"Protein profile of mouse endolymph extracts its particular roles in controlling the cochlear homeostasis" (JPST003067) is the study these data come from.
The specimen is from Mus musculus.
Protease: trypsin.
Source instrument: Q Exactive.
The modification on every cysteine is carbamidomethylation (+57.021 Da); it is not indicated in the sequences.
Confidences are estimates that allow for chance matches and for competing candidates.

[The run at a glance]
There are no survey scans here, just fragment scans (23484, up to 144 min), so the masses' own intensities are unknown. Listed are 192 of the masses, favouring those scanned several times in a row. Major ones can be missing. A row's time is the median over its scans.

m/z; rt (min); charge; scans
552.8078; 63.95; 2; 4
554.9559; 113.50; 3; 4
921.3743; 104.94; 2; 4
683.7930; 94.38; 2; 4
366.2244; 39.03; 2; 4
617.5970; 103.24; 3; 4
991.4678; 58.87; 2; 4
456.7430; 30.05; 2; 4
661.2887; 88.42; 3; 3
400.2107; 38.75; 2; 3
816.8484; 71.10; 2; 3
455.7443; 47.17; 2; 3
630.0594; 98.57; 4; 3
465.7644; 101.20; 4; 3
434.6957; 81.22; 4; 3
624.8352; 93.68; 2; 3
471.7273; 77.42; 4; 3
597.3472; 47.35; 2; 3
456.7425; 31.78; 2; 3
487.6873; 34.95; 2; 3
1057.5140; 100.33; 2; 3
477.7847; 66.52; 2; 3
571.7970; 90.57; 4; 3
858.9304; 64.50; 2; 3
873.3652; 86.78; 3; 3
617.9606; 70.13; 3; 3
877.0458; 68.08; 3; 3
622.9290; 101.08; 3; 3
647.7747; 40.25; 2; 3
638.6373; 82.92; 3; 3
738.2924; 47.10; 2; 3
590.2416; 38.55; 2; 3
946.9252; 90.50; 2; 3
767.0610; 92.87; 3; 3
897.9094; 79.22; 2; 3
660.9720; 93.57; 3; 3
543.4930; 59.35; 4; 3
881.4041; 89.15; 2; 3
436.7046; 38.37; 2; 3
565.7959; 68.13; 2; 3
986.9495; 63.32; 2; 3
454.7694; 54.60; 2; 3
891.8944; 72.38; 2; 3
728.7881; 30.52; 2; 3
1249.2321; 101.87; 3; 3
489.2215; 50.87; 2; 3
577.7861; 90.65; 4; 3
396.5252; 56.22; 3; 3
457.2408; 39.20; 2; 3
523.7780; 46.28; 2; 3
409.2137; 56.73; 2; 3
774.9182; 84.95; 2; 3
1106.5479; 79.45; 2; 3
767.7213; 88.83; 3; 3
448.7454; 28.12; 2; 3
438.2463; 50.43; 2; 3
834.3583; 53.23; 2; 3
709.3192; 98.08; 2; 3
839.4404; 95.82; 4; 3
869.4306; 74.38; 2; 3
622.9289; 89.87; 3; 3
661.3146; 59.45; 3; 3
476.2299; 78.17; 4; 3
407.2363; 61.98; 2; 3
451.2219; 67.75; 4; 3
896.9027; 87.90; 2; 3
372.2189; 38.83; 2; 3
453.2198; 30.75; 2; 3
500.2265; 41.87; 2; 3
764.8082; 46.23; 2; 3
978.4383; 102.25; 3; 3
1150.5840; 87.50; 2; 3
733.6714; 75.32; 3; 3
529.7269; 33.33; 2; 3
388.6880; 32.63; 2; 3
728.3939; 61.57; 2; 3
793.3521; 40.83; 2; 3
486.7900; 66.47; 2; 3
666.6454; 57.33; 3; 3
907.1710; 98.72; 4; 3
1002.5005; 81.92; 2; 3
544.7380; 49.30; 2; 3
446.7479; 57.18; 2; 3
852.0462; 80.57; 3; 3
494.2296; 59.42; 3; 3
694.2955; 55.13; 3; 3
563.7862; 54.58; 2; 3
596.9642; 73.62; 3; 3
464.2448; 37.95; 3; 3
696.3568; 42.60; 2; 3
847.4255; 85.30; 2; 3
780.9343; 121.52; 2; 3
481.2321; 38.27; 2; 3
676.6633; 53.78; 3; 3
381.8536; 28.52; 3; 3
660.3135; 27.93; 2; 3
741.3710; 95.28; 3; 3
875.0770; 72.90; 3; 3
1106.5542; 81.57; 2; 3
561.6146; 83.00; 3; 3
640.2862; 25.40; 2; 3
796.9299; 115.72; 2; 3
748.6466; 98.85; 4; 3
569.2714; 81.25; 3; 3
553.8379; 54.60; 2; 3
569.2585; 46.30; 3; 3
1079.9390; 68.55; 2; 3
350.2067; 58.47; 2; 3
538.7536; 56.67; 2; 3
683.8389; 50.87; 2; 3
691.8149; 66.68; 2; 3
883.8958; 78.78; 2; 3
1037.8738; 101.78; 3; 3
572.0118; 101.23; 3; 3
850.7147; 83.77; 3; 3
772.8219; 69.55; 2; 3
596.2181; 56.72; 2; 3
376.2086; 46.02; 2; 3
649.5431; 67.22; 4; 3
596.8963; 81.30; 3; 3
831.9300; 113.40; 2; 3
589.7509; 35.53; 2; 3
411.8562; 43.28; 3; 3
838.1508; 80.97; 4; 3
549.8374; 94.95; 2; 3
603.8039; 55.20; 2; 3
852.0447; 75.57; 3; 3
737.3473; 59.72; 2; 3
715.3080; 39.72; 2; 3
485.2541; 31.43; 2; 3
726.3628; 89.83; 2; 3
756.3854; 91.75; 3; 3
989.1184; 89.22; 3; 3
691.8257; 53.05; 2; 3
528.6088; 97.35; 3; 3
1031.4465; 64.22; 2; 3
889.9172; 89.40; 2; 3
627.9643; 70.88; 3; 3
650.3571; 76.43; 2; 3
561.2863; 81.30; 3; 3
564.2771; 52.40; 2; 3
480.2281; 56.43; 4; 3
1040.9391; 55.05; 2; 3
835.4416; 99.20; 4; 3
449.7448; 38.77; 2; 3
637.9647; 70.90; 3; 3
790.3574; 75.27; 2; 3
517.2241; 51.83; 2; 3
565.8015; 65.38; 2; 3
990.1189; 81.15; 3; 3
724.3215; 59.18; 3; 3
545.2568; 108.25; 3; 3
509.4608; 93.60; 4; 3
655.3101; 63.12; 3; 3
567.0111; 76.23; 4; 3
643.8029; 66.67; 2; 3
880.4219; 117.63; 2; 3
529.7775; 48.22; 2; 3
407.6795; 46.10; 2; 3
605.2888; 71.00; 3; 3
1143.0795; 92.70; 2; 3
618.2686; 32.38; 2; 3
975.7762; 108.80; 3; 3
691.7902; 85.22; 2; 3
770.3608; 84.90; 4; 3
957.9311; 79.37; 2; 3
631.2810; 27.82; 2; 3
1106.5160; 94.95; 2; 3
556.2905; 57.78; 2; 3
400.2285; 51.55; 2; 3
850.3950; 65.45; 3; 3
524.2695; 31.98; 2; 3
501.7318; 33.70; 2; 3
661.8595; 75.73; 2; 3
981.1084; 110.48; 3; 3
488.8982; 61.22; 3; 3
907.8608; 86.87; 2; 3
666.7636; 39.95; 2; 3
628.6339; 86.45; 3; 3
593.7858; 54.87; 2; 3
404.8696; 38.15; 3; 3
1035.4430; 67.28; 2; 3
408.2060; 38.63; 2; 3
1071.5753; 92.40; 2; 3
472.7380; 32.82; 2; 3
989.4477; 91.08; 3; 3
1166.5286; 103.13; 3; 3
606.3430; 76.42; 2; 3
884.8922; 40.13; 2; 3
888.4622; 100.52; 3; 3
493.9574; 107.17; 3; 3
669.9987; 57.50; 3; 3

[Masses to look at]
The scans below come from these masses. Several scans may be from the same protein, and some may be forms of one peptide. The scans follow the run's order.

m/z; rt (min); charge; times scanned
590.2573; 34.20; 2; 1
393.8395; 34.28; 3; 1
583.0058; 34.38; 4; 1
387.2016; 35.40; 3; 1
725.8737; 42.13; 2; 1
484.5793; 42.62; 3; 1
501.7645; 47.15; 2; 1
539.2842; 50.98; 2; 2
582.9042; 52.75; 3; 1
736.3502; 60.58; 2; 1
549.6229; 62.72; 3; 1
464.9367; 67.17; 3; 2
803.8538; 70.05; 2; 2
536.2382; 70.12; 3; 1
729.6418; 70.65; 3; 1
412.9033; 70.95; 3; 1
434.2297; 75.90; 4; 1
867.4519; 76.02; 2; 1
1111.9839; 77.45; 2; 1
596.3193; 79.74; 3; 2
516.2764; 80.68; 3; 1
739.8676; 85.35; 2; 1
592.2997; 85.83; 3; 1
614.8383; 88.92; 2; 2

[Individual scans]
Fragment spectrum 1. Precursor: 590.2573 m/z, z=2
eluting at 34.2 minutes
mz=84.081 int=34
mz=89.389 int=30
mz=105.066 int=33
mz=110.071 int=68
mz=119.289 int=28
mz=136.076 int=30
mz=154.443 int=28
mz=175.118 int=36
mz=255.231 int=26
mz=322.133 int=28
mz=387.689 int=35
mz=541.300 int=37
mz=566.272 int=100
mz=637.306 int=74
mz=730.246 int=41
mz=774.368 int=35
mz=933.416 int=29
Ranked matches:
1) SCGTHAPYMR 80%
Peak identities: y1+ at 175.12, y4+ at 566.27, y5+ at 637.31, y6+ at 774.37, y6++ at 387.69, H immonium at 110.07, Y immonium at 136.08

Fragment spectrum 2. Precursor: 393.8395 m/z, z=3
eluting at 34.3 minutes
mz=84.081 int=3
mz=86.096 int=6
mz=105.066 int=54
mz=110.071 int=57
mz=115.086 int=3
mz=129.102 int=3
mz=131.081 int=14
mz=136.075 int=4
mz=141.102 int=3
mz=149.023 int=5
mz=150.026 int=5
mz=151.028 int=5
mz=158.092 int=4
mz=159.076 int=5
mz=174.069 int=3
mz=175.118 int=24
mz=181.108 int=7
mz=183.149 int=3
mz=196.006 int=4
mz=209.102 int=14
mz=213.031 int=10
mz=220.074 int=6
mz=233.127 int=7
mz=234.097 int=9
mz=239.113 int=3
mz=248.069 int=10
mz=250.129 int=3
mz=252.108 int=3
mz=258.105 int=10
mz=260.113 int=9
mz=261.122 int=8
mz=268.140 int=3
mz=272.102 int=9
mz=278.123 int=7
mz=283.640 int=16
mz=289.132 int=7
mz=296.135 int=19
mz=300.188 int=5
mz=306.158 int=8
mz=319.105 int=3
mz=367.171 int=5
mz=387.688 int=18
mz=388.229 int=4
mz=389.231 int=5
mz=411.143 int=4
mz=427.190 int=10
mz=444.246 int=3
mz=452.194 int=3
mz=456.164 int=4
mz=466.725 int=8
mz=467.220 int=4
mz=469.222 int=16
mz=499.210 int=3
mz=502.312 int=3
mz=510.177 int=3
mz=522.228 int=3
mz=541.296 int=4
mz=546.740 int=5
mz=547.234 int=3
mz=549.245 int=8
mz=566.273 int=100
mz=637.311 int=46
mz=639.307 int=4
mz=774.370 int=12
Ranked matches:
1) SCGTHAPYMR 99%
Peak identities: y1+ at 175.12, y2+ at 306.16, y3+ at 469.22, y4+ at 566.27, y4++ at 283.64, y5+ at 637.31, y6+ at 774.37, y6++ at 387.69, y8++ at 466.73, y9++ at 546.74, b2+ at 248.07, b5++ at 272.10, y1-NH3+ at 158.09, y2-NH3+ at 289.13, y3-NH3+ at 452.19, y4-NH3+ at 549.25, a2+ at 220.07, internal GT-CO at 131.08, internal GT at 159.08, internal HA-CO at 181.11, internal HA at 209.10, internal PY-CO at 233.13, internal TH at 239.11, internal PY at 261.12, internal GTH-H2O at 278.12, internal GTH at 296.14, internal CGT at 319.11, internal GTHA at 367.17, internal CGTH at 456.16, H immonium at 110.07, Y immonium at 136.08

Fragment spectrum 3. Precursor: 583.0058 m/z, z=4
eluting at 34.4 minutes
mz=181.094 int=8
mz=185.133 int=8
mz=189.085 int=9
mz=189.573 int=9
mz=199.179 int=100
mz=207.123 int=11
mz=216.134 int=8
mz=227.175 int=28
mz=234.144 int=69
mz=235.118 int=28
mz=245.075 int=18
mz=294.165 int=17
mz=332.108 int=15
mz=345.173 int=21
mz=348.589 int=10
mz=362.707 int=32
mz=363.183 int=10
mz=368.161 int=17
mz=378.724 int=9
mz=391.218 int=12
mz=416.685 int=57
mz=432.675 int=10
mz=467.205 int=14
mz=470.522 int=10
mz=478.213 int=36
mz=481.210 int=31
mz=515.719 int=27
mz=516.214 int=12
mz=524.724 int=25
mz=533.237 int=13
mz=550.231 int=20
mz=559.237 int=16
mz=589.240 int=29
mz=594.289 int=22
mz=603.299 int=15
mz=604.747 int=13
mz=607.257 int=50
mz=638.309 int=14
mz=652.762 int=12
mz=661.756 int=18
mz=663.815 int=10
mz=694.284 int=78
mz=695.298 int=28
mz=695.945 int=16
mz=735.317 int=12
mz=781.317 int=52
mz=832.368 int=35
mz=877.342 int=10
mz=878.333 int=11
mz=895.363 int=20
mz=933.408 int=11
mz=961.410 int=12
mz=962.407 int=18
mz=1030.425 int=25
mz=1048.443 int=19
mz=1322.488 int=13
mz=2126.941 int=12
Ranked matches:
1) ILPHRPDNDESCNSSEDESK 90%
Peak identities: y2+ at 234.14, y3+ at 363.18, y4+ at 478.21, y5+ at 607.26, y6+ at 694.28, y7+ at 781.32, y8+ at 895.36, b2+ at 227.18, b10++ at 594.29, b18++ at 1048.44, y2-H2O+ at 216.13, y3-H2O+ at 345.17, y5-H2O+ at 589.24, y8-H2O+ at 877.34, y8-NH3+ at 878.33, a2+ at 199.18, internal PH-CO at 207.12, internal PH at 235.12, internal DE at 245.08, internal HR at 294.17, internal DES at 332.11, internal PHR at 391.22, internal PHRPD at 603.30

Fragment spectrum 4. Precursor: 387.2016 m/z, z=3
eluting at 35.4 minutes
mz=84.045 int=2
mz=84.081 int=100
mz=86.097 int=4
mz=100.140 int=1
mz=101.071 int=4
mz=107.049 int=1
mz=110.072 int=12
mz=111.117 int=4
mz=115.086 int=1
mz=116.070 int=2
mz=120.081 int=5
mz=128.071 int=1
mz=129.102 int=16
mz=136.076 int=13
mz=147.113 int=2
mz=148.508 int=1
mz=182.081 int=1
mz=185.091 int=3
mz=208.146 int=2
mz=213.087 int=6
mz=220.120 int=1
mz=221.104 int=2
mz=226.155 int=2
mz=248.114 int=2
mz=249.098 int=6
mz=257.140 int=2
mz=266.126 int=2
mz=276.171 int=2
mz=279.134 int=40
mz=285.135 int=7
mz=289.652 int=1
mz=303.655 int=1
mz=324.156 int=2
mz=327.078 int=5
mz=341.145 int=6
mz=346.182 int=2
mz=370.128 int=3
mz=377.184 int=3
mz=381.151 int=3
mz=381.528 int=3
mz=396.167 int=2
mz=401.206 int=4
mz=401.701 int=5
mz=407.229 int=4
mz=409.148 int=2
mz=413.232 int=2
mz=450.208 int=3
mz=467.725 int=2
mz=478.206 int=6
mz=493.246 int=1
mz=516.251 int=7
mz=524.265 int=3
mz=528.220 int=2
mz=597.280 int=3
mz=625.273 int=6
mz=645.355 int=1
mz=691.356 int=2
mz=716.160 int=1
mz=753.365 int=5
Ranked matches:
1) KPDQHFKPY 99%
Peak identities: y1+ at 182.08, y2+ at 279.13, y3+ at 407.23, y5+ at 691.36, y5++ at 346.18, y7++ at 467.73, y8++ at 516.25, b2+ at 226.16, b5++ at 303.66, b6+ at 753.37, b6++ at 377.18, y6-NH3++ at 401.70, b2-H2O+ at 208.15, b3-NH3+ at 324.16, precursor-NH3+++ at 381.53, internal PDQ at 341.15, internal DQH at 381.15, internal HFK at 413.23, internal PDQH at 478.21, internal DQHF at 528.22, internal PDQHF at 625.27, Q-NH3 immonium at 84.05, K-NH3 immonium at 84.08, Q immonium at 101.07, H immonium at 110.07, F immonium at 120.08, Y immonium at 136.08

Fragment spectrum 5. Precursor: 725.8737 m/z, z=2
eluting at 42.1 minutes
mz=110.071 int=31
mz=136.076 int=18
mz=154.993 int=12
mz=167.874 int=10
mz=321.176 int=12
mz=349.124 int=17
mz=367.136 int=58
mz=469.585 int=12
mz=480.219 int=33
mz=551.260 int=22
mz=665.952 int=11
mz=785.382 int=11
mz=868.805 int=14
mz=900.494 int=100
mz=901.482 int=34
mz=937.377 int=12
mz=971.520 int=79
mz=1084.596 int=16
Ranked matches:
1) DNHLAPGQQTTLR 90%
Peak identities: y8+ at 900.49, y9+ at 971.52, y10+ at 1084.60, b3+ at 367.14, b4+ at 480.22, b5+ at 551.26, b3-H2O+ at 349.12, H immonium at 110.07

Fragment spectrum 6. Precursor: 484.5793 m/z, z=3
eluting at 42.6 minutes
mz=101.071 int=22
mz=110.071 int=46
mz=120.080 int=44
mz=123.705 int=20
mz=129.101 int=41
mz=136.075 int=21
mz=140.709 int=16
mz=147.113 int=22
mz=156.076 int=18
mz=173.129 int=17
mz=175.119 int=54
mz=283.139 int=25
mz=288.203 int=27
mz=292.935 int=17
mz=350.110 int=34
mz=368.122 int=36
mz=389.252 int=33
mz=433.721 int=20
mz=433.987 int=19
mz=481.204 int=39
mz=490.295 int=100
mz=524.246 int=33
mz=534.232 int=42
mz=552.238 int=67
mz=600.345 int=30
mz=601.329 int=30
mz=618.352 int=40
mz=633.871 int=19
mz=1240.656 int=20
Relative to scan 5, this peptide measures about 0.98 Da heavier. Shifted by that mass: that scan's b3+ to 368.12, b4+ to 481.20, b5+ to 552.24.
Ranked matches:
1) DN[+0.9840]HLAPGQQTTLR 95%
Peak identities: y1+ at 175.12, y2+ at 288.20, y3+ at 389.25, y4+ at 490.30, y5+ at 618.35, b3+ at 368.12, b4+ at 481.20, b5+ at 552.24, y5-H2O+ at 600.35, y5-NH3+ at 601.33, b3-H2O+ at 350.11, b5-H2O+ at 534.23, a5+ at 524.25, internal PGQ at 283.14, Q immonium at 101.07, H immonium at 110.07

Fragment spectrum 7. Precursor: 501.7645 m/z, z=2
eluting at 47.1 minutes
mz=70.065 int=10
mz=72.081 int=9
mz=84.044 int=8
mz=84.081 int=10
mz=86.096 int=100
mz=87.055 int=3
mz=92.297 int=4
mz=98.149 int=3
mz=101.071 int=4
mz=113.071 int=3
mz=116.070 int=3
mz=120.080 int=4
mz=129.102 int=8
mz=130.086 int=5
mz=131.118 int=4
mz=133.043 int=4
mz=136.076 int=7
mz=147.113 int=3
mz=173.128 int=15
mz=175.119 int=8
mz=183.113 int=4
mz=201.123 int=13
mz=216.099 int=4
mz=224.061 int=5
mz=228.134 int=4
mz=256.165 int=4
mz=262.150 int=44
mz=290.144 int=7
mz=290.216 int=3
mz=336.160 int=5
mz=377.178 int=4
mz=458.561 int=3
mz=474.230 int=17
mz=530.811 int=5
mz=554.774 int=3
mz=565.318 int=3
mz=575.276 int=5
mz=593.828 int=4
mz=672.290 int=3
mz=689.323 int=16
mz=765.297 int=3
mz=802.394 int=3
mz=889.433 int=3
Ranked matches:
1) LSINTPN[+0.9840]SR 99%
Peak identities: y1+ at 175.12, y2+ at 262.15, y3+ at 377.18, y4+ at 474.23, y5+ at 575.28, y6+ at 689.32, y7+ at 802.39, y8+ at 889.43, b2+ at 201.12, y6-NH3+ at 672.29, y6-H2O++ at 336.16, b2-H2O+ at 183.11, a2+ at 173.13, internal NT at 216.10, internal IN at 228.13, P immonium at 70.07, L/I immonium at 86.10, N immonium at 87.06

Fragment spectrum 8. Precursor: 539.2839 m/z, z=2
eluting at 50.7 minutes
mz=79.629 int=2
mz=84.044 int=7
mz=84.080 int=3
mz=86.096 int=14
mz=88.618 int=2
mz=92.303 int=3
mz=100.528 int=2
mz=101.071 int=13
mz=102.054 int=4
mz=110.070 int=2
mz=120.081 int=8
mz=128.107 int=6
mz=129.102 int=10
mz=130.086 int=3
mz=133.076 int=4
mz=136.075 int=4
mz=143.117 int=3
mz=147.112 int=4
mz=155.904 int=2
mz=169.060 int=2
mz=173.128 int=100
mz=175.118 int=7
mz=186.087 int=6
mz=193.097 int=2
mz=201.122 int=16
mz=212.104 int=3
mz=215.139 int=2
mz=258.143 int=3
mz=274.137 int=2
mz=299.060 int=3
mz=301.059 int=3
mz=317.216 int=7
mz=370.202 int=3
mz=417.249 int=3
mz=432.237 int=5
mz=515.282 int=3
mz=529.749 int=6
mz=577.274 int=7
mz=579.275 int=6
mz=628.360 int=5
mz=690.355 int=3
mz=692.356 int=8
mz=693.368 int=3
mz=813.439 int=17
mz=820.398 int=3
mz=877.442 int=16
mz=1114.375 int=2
Ranked matches:
1) TVGQLM[+15.9949]DGLK 99%
Peak identities: y1+ at 147.11, y3+ at 317.22, y4+ at 432.24, y5+ at 579.28, y6+ at 692.36, y8+ at 877.44, b2+ at 201.12, b3+ at 258.14, y1-H2O+ at 129.10, y1-NH3+ at 130.09, y5-CH4SO+ at 515.28, y6-CH4SO+ at 628.36, y8-CH4SO+ at 813.44, a2+ at 173.13, internal GQ at 186.09, Q-NH3 immonium at 84.04, K-NH3 immonium at 84.08, L/I immonium at 86.10, Q immonium at 101.07

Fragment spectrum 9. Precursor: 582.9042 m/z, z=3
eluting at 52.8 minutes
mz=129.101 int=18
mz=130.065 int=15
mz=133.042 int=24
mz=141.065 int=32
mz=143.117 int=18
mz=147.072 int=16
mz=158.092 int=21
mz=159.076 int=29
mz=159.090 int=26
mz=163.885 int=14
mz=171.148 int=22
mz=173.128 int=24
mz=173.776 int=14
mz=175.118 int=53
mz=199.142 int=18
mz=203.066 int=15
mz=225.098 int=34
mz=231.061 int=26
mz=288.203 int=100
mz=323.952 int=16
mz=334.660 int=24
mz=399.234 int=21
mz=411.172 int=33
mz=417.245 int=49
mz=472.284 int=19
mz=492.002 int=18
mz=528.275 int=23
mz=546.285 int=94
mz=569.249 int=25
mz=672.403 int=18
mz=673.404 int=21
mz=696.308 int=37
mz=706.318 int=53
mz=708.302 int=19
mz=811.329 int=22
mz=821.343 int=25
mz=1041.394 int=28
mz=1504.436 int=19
Ranked matches:
1) GESHWVDDDCEEIR 99%
Peak identities: y1+ at 175.12, y2+ at 288.20, y3+ at 417.25, y4+ at 546.29, y5+ at 706.32, y6+ at 821.34, y6++ at 411.17, b6+ at 696.31, b7+ at 811.33, b9+ at 1041.39, y1-NH3+ at 158.09, y3-H2O+ at 399.23, y4-H2O+ at 528.28, a2+ at 159.08, internal DD-CO at 203.07, internal SH at 225.10, internal DD at 231.06, C(cam) immonium at 133.04, W immonium at 159.09

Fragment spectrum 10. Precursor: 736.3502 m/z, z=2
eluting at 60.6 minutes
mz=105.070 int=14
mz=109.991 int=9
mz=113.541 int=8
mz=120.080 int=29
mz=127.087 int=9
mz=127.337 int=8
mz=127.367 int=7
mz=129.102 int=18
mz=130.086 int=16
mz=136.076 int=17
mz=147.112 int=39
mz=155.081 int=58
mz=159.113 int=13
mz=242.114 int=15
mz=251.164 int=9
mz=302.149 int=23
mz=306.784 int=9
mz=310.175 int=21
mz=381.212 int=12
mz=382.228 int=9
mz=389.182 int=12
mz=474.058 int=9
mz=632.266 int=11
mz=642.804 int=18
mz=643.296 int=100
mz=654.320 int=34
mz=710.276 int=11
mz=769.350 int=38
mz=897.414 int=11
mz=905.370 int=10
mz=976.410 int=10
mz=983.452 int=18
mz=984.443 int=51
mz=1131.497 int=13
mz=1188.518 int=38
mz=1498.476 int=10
Ranked matches:
1) VSPGFSQN[+0.9840]CLAYK 98%
Peak identities: y1+ at 147.11, y2+ at 310.18, y3+ at 381.21, y5+ at 654.32, y6+ at 769.35, y7+ at 897.41, y8+ at 984.44, y9+ at 1131.50, y10+ at 1188.52, y11++ at 643.30, y1-H2O+ at 129.10, y1-NH3+ at 130.09, a2+ at 159.11, internal PG-CO at 127.09, internal PG at 155.08, internal SPG at 242.11, internal PGF at 302.15, internal SPGF at 389.18, internal PGFSQN[+0.9840] at 632.27, F immonium at 120.08, Y immonium at 136.08

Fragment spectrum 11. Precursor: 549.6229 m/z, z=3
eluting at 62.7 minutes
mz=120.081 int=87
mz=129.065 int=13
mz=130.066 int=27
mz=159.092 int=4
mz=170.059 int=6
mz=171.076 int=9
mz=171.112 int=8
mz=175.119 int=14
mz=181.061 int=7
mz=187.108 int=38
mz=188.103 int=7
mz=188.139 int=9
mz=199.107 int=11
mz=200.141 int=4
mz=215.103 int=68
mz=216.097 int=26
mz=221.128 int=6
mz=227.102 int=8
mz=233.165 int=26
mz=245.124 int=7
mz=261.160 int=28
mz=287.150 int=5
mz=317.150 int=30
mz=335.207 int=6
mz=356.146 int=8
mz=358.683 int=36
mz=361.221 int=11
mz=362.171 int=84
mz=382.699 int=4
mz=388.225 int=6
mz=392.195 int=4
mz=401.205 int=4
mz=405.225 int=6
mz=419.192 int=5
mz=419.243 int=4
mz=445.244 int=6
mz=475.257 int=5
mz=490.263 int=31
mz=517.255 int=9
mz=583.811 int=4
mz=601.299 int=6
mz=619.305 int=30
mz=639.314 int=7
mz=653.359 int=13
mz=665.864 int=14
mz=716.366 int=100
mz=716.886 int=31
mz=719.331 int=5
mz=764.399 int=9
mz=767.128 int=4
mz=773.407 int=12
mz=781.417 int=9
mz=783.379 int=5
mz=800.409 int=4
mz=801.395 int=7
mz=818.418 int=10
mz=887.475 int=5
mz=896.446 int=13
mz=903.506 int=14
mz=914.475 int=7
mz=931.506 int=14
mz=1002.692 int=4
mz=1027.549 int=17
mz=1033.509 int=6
Ranked matches:
1) TNTFRPTLPEEVSR 99%
Peak identities: y1+ at 175.12, y3+ at 361.22, y4+ at 490.26, y5+ at 619.31, y6+ at 716.37, y6++ at 358.68, y9+ at 1027.55, y11++ at 665.86, y13++ at 773.41, b2+ at 216.10, b3+ at 317.15, b7+ at 818.42, b8+ at 931.51, y2-NH3+ at 245.12, y5-H2O+ at 601.30, y10-NH3++ at 583.81, y13-H2O++ at 764.40, b7-H2O+ at 800.41, b7-NH3+ at 801.40, b7-NH3++ at 401.21, b8-NH3+ at 914.48, a2+ at 188.10, a8+ at 903.51, internal PT-CO at 171.11, internal VS at 187.11, internal PT at 199.11, internal PE at 227.10, internal PEE at 356.15, internal TFR at 405.23, F immonium at 120.08

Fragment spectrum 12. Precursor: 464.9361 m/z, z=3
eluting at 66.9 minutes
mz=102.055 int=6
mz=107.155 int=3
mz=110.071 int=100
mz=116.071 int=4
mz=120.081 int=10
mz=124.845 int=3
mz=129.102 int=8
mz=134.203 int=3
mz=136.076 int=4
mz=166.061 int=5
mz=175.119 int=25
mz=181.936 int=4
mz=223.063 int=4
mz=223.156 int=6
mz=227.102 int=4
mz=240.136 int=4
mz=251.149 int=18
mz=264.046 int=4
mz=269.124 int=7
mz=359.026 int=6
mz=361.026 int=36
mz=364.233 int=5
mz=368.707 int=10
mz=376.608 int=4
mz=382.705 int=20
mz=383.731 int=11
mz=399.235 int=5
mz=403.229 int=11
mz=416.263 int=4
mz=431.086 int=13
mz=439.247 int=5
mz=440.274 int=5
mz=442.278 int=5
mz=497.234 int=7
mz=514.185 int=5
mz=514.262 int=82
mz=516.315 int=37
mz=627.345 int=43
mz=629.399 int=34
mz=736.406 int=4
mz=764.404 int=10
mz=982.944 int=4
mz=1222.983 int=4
Ranked matches:
1) RIEDLHLLVER 99%
Peak identities: y1+ at 175.12, y3+ at 403.23, y4+ at 516.32, y5+ at 629.40, y6++ at 383.73, y7++ at 440.27, b3+ at 399.24, b4+ at 514.26, b5+ at 627.35, b6+ at 764.40, b6++ at 382.71, b7++ at 439.25, b4-NH3+ at 497.23, a6+ at 736.41, internal LH-CO at 223.16, internal LH at 251.15, internal LHL at 364.23, E immonium at 102.06, H immonium at 110.07

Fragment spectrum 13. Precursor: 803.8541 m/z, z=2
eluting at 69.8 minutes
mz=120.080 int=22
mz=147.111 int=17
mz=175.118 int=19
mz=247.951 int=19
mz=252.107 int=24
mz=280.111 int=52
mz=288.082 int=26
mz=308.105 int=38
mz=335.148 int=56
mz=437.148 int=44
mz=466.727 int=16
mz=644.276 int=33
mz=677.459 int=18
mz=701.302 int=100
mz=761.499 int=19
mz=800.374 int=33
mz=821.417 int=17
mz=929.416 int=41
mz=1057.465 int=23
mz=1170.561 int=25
Ranked matches:
1) CFELQEVGPPDCR 99%
Peak identities: y1+ at 175.12, y2+ at 335.15, y5+ at 644.28, y6+ at 701.30, y7+ at 800.37, y8+ at 929.42, y9+ at 1057.47, y10+ at 1170.56, b2+ at 308.11, b3+ at 437.15, a2+ at 280.11, F immonium at 120.08

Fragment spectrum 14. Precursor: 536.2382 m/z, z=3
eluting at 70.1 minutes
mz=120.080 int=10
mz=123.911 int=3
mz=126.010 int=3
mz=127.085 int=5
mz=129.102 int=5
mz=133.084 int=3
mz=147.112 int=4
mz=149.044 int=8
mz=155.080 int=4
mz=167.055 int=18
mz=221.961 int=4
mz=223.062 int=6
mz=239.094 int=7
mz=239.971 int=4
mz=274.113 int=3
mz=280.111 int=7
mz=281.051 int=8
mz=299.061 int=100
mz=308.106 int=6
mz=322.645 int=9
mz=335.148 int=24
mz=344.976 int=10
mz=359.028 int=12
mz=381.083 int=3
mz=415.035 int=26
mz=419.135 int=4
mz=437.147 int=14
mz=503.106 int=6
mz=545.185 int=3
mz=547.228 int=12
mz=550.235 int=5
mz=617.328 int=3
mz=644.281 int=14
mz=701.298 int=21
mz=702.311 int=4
Same neutral mass as scan 13, in a different charge state and at about the same time. The peaks in common include scan 13's b2+, b3+, y2+, y5+ and y6+.
Ranked matches:
1) CFELQEVGPPDCR 99%
Peak identities: y2+ at 335.15, y4+ at 547.23, y5+ at 644.28, y5++ at 322.65, y6+ at 701.30, b2+ at 308.11, b3+ at 437.15, b4+ at 550.24, b3-H2O+ at 419.14, a2+ at 280.11, F immonium at 120.08

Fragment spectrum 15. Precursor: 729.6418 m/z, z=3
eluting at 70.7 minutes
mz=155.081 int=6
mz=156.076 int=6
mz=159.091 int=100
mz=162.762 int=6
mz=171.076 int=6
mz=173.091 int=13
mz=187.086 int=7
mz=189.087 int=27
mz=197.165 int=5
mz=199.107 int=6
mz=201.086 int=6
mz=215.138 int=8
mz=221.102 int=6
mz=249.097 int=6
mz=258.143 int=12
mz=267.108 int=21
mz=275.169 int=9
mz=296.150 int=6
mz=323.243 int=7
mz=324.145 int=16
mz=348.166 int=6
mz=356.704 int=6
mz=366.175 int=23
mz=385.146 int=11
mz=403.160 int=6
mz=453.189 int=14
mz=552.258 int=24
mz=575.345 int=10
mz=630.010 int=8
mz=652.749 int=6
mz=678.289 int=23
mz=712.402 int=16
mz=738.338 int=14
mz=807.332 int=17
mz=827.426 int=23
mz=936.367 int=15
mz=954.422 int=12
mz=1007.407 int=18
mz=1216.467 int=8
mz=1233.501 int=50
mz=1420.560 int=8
Ranked matches:
1) DTWVEHWPEAEECQDQK 90%
Peak identities: y2+ at 275.17, y5+ at 678.29, y6+ at 807.33, y7+ at 936.37, y8+ at 1007.41, y10+ at 1233.50, b3+ at 403.16, b7+ at 954.42, y2-NH3+ at 258.14, y10-NH3+ at 1216.47, b3-H2O+ at 385.15, a2+ at 189.09, internal EA-CO at 173.09, internal EA at 201.09, internal EH-H2O at 249.10, internal EH at 267.11, internal HW-CO at 296.15, internal HW at 324.15, internal VEH-H2O at 348.17, internal VEH at 366.18, internal EHW at 453.19, internal WVEH at 552.26, W immonium at 159.09

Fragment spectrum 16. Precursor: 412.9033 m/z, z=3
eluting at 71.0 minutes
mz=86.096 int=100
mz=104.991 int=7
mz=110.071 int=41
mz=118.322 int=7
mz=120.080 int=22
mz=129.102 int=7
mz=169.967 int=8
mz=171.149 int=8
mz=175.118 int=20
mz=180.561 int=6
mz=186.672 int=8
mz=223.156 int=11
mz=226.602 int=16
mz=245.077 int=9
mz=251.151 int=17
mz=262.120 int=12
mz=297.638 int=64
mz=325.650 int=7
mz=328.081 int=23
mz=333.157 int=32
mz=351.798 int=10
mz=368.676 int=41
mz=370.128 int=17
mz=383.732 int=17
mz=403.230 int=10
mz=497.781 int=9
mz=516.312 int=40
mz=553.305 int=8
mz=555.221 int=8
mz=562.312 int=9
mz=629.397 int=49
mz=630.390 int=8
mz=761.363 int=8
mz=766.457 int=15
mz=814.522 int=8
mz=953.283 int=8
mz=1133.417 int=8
Compared with scan 12, this peptide measures about 156.10 Da lighter. Recurring here: scan 12's y1+, y3+, y4+, y5+ and y6++.
Ranked matches:
1) IEDLHLLVER 99%
Peak identities: y1+ at 175.12, y3+ at 403.23, y4+ at 516.31, y5+ at 629.40, y6+ at 766.46, y6++ at 383.73, y8++ at 497.78, y9++ at 562.31, y9-H2O++ at 553.31, internal LH-CO at 223.16, internal ED at 245.08, internal LH at 251.15, L/I immonium at 86.10, H immonium at 110.07

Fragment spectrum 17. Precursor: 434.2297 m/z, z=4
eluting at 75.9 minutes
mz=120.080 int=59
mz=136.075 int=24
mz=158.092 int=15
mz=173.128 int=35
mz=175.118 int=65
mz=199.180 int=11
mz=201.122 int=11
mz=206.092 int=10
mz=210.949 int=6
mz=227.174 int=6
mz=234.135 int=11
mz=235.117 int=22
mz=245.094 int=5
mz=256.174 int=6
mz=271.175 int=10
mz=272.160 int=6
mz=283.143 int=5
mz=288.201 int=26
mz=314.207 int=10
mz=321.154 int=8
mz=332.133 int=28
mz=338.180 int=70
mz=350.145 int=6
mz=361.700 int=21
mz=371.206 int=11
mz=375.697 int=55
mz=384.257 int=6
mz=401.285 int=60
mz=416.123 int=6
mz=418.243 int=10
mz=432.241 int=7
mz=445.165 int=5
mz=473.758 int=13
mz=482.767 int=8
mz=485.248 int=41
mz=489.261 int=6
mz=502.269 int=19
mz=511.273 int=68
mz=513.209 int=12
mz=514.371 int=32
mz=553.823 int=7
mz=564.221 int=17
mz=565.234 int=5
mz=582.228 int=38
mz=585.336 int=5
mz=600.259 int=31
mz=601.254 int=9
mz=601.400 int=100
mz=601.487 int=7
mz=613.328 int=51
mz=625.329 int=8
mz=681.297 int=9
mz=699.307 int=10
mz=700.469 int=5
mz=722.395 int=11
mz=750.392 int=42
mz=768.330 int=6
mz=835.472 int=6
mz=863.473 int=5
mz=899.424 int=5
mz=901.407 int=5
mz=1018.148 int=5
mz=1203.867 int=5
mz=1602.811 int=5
Ranked matches:
1) VRDIEHLTGLDFYR 99%
Peak identities: y1+ at 175.12, y2+ at 338.18, y3+ at 485.25, b2+ at 256.17, b3+ at 371.21, b5+ at 613.33, b6+ at 750.39, b6++ at 375.70, b7+ at 863.47, b7++ at 432.24, b8++ at 482.77, b9++ at 511.27, b11++ at 625.33, y1-NH3+ at 158.09, y2-NH3+ at 321.15, b2-NH3++ at 120.08, b4-NH3++ at 234.14, b8-H2O++ at 473.76, b9-H2O++ at 502.27, a5+ at 585.34, a6+ at 722.40, a7+ at 835.47, internal LTG at 272.16, Y immonium at 136.08
Probable co-eluting peptide: HPDYSVSLLLR, 3+, precursor 433.91. Ions: b2+ at 235.12, y2+ at 288.20, b3+ at 350.15, y3+ at 401.29, b4+ at 513.21, y4+ at 514.37, y5+ at 601.40, b6+ at 699.31, y6+ at 700.47, b8+ at 899.42

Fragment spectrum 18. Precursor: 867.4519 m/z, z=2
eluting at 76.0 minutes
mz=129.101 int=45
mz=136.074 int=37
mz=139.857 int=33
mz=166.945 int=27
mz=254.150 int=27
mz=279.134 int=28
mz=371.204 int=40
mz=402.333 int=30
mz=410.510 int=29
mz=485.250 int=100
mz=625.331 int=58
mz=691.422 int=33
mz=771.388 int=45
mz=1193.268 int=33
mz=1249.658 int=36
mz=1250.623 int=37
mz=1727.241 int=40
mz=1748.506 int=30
The same neutral mass as scan 17, in a different charge state and at about the same time. The peaks in common include that scan's b3+, b11++ and y3+.
Ranked matches:
1) VRDIEHLTGLDFYR 60%
Peak identities: y3+ at 485.25, y10+ at 1250.62, b3+ at 371.20, b11+ at 1249.66, b11++ at 625.33, b13-H2O++ at 771.39, Y immonium at 136.07

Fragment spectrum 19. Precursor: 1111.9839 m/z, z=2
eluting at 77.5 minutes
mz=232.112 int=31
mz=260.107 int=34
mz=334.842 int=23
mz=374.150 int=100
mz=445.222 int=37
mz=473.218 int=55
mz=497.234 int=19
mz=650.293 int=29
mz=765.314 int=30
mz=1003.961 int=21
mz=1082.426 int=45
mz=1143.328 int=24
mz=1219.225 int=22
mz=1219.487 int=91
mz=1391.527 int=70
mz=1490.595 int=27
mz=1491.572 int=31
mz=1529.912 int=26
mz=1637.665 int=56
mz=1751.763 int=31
Ranked matches:
1) CVNVIFVGDHGMEDVTCDR 99%
Peak identities: y5+ at 650.29, y6+ at 765.31, y9+ at 1082.43, y10+ at 1219.49, y12+ at 1391.53, y13+ at 1490.60, y14+ at 1637.67, b2+ at 260.11, b3+ at 374.15, b4+ at 473.22, a2+ at 232.11, a4+ at 445.22

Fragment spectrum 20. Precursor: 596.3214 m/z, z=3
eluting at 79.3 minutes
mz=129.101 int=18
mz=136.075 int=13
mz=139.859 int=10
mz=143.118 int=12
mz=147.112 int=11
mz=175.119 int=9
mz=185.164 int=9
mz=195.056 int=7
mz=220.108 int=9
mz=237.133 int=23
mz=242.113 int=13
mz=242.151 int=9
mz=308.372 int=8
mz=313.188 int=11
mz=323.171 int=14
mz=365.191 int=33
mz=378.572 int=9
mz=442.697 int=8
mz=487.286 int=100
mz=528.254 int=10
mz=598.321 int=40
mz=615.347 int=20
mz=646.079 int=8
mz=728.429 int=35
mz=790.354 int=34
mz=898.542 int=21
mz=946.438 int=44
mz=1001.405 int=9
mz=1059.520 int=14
Ranked matches:
1) VHQYFN[+0.9840]VGLIQPGSVK 95%
Peak identities: y1+ at 147.11, y5+ at 487.29, y6+ at 615.35, y7+ at 728.43, y9+ at 898.54, b2+ at 237.13, b3+ at 365.19, b4+ at 528.25, b6+ at 790.35, b8+ at 946.44, b9+ at 1059.52, y1-H2O+ at 129.10, y6-NH3+ at 598.32, internal PGS at 242.11, internal IQ at 242.15, Y immonium at 136.08

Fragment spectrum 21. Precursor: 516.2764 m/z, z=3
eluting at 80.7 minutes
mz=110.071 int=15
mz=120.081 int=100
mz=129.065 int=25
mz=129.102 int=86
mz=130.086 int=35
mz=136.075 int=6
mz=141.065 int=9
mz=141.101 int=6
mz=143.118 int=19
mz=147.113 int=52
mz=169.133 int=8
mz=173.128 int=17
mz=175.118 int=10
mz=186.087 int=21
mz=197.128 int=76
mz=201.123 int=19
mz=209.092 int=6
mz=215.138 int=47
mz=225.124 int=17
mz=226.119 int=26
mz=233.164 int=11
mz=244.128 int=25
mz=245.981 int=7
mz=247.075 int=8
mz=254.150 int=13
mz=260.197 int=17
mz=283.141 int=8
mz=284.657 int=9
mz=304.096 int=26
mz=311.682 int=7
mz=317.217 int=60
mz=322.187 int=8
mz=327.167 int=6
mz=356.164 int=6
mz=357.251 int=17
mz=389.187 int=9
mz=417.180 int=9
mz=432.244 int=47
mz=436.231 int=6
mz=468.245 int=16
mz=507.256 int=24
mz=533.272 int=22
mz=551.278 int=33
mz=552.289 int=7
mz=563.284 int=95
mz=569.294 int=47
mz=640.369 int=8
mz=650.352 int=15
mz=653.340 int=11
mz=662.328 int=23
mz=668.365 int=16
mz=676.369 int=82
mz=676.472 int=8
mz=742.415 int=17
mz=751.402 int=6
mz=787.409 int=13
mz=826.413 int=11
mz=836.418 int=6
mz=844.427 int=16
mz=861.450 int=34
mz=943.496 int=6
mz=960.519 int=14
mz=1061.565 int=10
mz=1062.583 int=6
Against scan 8, the neutral mass is about 469.25 Da heavier. The peaks in common include scan 8's y1+, y3+ and y4+.
Ranked matches:
1) EIDKTVGQLMDGLK 99%
Peak identities: y1+ at 147.11, y2+ at 260.20, y3+ at 317.22, y4+ at 432.24, y5+ at 563.28, y6+ at 676.37, y8+ at 861.45, y9+ at 960.52, y10+ at 1061.57, b8++ at 436.23, y1-H2O+ at 129.10, y1-NH3+ at 130.09, y7-NH3+ at 787.41, y8-NH3+ at 844.43, y9-NH3+ at 943.50, b2-H2O+ at 225.12, b4-H2O+ at 468.25, b5-H2O+ at 569.29, b6-H2O+ at 668.37, a2+ at 215.14, internal TV-CO at 173.13, internal GQ at 186.09, internal TV at 201.12, internal DK at 244.13, internal MD at 247.08, internal MDG at 304.10, internal LMDG at 417.18

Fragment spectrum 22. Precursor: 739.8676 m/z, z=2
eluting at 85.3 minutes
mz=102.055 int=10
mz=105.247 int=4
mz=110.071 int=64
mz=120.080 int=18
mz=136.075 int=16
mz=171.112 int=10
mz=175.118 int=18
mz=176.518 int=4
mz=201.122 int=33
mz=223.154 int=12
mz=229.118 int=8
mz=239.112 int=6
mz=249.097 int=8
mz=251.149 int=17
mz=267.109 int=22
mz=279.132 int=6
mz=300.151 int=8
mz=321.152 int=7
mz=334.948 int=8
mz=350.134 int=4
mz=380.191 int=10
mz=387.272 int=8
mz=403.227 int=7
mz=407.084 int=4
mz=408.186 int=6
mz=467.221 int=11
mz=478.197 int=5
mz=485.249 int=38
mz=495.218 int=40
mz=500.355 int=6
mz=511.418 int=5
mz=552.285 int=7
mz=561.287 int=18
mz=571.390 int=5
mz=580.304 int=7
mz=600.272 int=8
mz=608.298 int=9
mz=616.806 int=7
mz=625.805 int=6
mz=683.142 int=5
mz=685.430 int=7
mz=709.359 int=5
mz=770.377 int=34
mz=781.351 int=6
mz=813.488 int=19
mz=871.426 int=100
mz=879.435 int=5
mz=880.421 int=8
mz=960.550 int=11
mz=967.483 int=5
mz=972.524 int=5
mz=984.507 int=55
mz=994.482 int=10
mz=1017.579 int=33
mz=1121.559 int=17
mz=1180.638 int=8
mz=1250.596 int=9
Against scan 17, the neutral mass is about 255.17 Da lighter. Recurring here: that scan's y1+ and y3+. Moved by the same mass: scan 17's b6+ to 495.22 (b4+ here), b7+ to 608.30 (b5+ here).
Ranked matches:
1) DIEHLTGLDFYR 99%
Peak identities: y1+ at 175.12, y3+ at 485.25, y4+ at 600.27, y6+ at 770.38, y7+ at 871.43, y8+ at 984.51, y9+ at 1121.56, y9++ at 561.29, y10+ at 1250.60, y10++ at 625.81, b2+ at 229.12, b4+ at 495.22, b5+ at 608.30, b6+ at 709.36, b8+ at 879.44, b9+ at 994.48, y2-NH3+ at 321.15, y8-NH3+ at 967.48, y9-H2O++ at 552.29, y10-H2O++ at 616.81, a2+ at 201.12, a4+ at 467.22, a5+ at 580.30, internal HL-CO at 223.15, internal EH-CO at 239.11, internal EH-H2O at 249.10, internal HL at 251.15, internal EH at 267.11, internal IEH at 380.19, E immonium at 102.06, H immonium at 110.07, F immonium at 120.08, Y immonium at 136.08
Probable co-eluting peptide: LGEYGFQNAILVR, 2+, precursor 740.40. Ions: b2+ at 171.11, b3+ at 300.15, y3+ at 387.27, y4+ at 500.36, y5+ at 571.39, y6+ at 685.43, y7+ at 813.49, y8+ at 960.55, y9+ at 1017.58, y10+ at 1180.64

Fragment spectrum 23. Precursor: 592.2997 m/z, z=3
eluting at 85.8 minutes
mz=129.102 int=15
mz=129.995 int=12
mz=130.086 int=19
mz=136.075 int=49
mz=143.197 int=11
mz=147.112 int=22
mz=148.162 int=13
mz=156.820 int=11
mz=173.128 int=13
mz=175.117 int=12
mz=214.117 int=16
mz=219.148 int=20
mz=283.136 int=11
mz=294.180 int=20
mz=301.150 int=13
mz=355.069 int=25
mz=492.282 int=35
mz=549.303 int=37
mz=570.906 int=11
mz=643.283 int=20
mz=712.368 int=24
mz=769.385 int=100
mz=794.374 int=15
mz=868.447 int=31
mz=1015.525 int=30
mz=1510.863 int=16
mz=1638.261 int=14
Ranked matches:
1) VNSMQTVFVGYGPTFK 99%
Peak identities: y1+ at 147.11, y2+ at 294.18, y4+ at 492.28, y5+ at 549.30, y6+ at 712.37, y7+ at 769.39, y8+ at 868.45, y9+ at 1015.53, b2+ at 214.12, b3+ at 301.15, y1-H2O+ at 129.10, y1-NH3+ at 130.09, b3-H2O+ at 283.14, b6-H2O+ at 643.28, Y immonium at 136.08

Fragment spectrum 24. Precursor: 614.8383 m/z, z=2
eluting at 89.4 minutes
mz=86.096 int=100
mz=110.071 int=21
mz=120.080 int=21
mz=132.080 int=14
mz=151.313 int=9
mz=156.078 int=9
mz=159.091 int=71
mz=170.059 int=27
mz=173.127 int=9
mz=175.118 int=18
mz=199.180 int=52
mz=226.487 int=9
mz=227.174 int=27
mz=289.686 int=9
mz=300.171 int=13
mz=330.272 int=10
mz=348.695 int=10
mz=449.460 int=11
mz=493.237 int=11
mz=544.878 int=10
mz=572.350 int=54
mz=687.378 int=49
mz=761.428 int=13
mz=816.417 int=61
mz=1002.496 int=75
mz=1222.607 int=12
Ranked matches:
1) LLWEN[+0.9840]GNLLR 99%
Peak identities: y1+ at 175.12, y5+ at 572.35, y6+ at 687.38, y7+ at 816.42, y8+ at 1002.50, b2+ at 227.17, y8-NH3++ at 493.24, a2+ at 199.18, internal LW at 300.17, L/I immonium at 86.10, W immonium at 159.09

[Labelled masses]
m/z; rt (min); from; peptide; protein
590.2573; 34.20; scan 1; SCGTHAPYMR (uncertain); Enpp2, if the peptide is right
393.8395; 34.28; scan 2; SCGTHAPYMR; Enpp2
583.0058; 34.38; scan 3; ILPHRPDNDESCNSSEDESK; Enpp2
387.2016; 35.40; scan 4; KPDQHFKPY; Enpp2 (or a close relative)
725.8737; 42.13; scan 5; DNHLAPGQQTTLR; C3
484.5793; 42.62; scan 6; DN[+0.9840]HLAPGQQTTLR; C3
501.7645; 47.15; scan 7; LSINTPN[+0.9840]SR; C3
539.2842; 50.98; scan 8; TVGQLM[+15.9949]DGLK; Enpp2
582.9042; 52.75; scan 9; GESHWVDDDCEEIR; Enpp2
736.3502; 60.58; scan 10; VSPGFSQN[+0.9840]CLAYK; Enpp2
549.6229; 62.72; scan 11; TNTFRPTLPEEVSR; Enpp2
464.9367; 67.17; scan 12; RIEDLHLLVER; Enpp2
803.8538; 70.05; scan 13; CFELQEVGPPDCR; Enpp2
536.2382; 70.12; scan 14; CFELQEVGPPDCR; Enpp2
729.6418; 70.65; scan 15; DTWVEHWPEAEECQDQK; C3
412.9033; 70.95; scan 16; IEDLHLLVER; Enpp2
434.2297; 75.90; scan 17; VRDIEHLTGLDFYR; Enpp2
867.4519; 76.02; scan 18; VRDIEHLTGLDFYR (uncertain); Enpp2, if the peptide is right
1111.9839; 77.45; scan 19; CVNVIFVGDHGMEDVTCDR; Enpp2
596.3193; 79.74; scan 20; VHQYFN[+0.9840]VGLIQPGSVK; C3
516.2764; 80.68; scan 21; EIDKTVGQLMDGLK; Enpp2
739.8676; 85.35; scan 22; DIEHLTGLDFYR; Enpp2
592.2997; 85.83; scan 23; VNSMQTVFVGYGPTFK; Enpp2
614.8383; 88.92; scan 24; LLWEN[+0.9840]GNLLR; C3

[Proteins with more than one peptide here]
- Scans 2, 3, 4, 8, 9, 10, 11, 12, 13, 14, 16, 17, 19, 21, 22 and 23: 15 peptides of Autotaxin (Enpp2, Q9R1E6). These scans cover residues 62-74, 139-152, 193-202, 330-343, 350-368, 415-423, 439-449, 480-495, 536-549, 658-670, 794-813 and 826-839 of its 862 residues. 1 of the peptides could also come from a close relative. Scans 1 and 18 may belong here too.
- Scans 5, 6, 7, 15, 20 and 24: 5 peptides of Complement C3 (C3, P01027). These scans cover residues 409-417, 571-583, 1311-1320, 1463-1478 and 1625-1641 of its 1663 residues.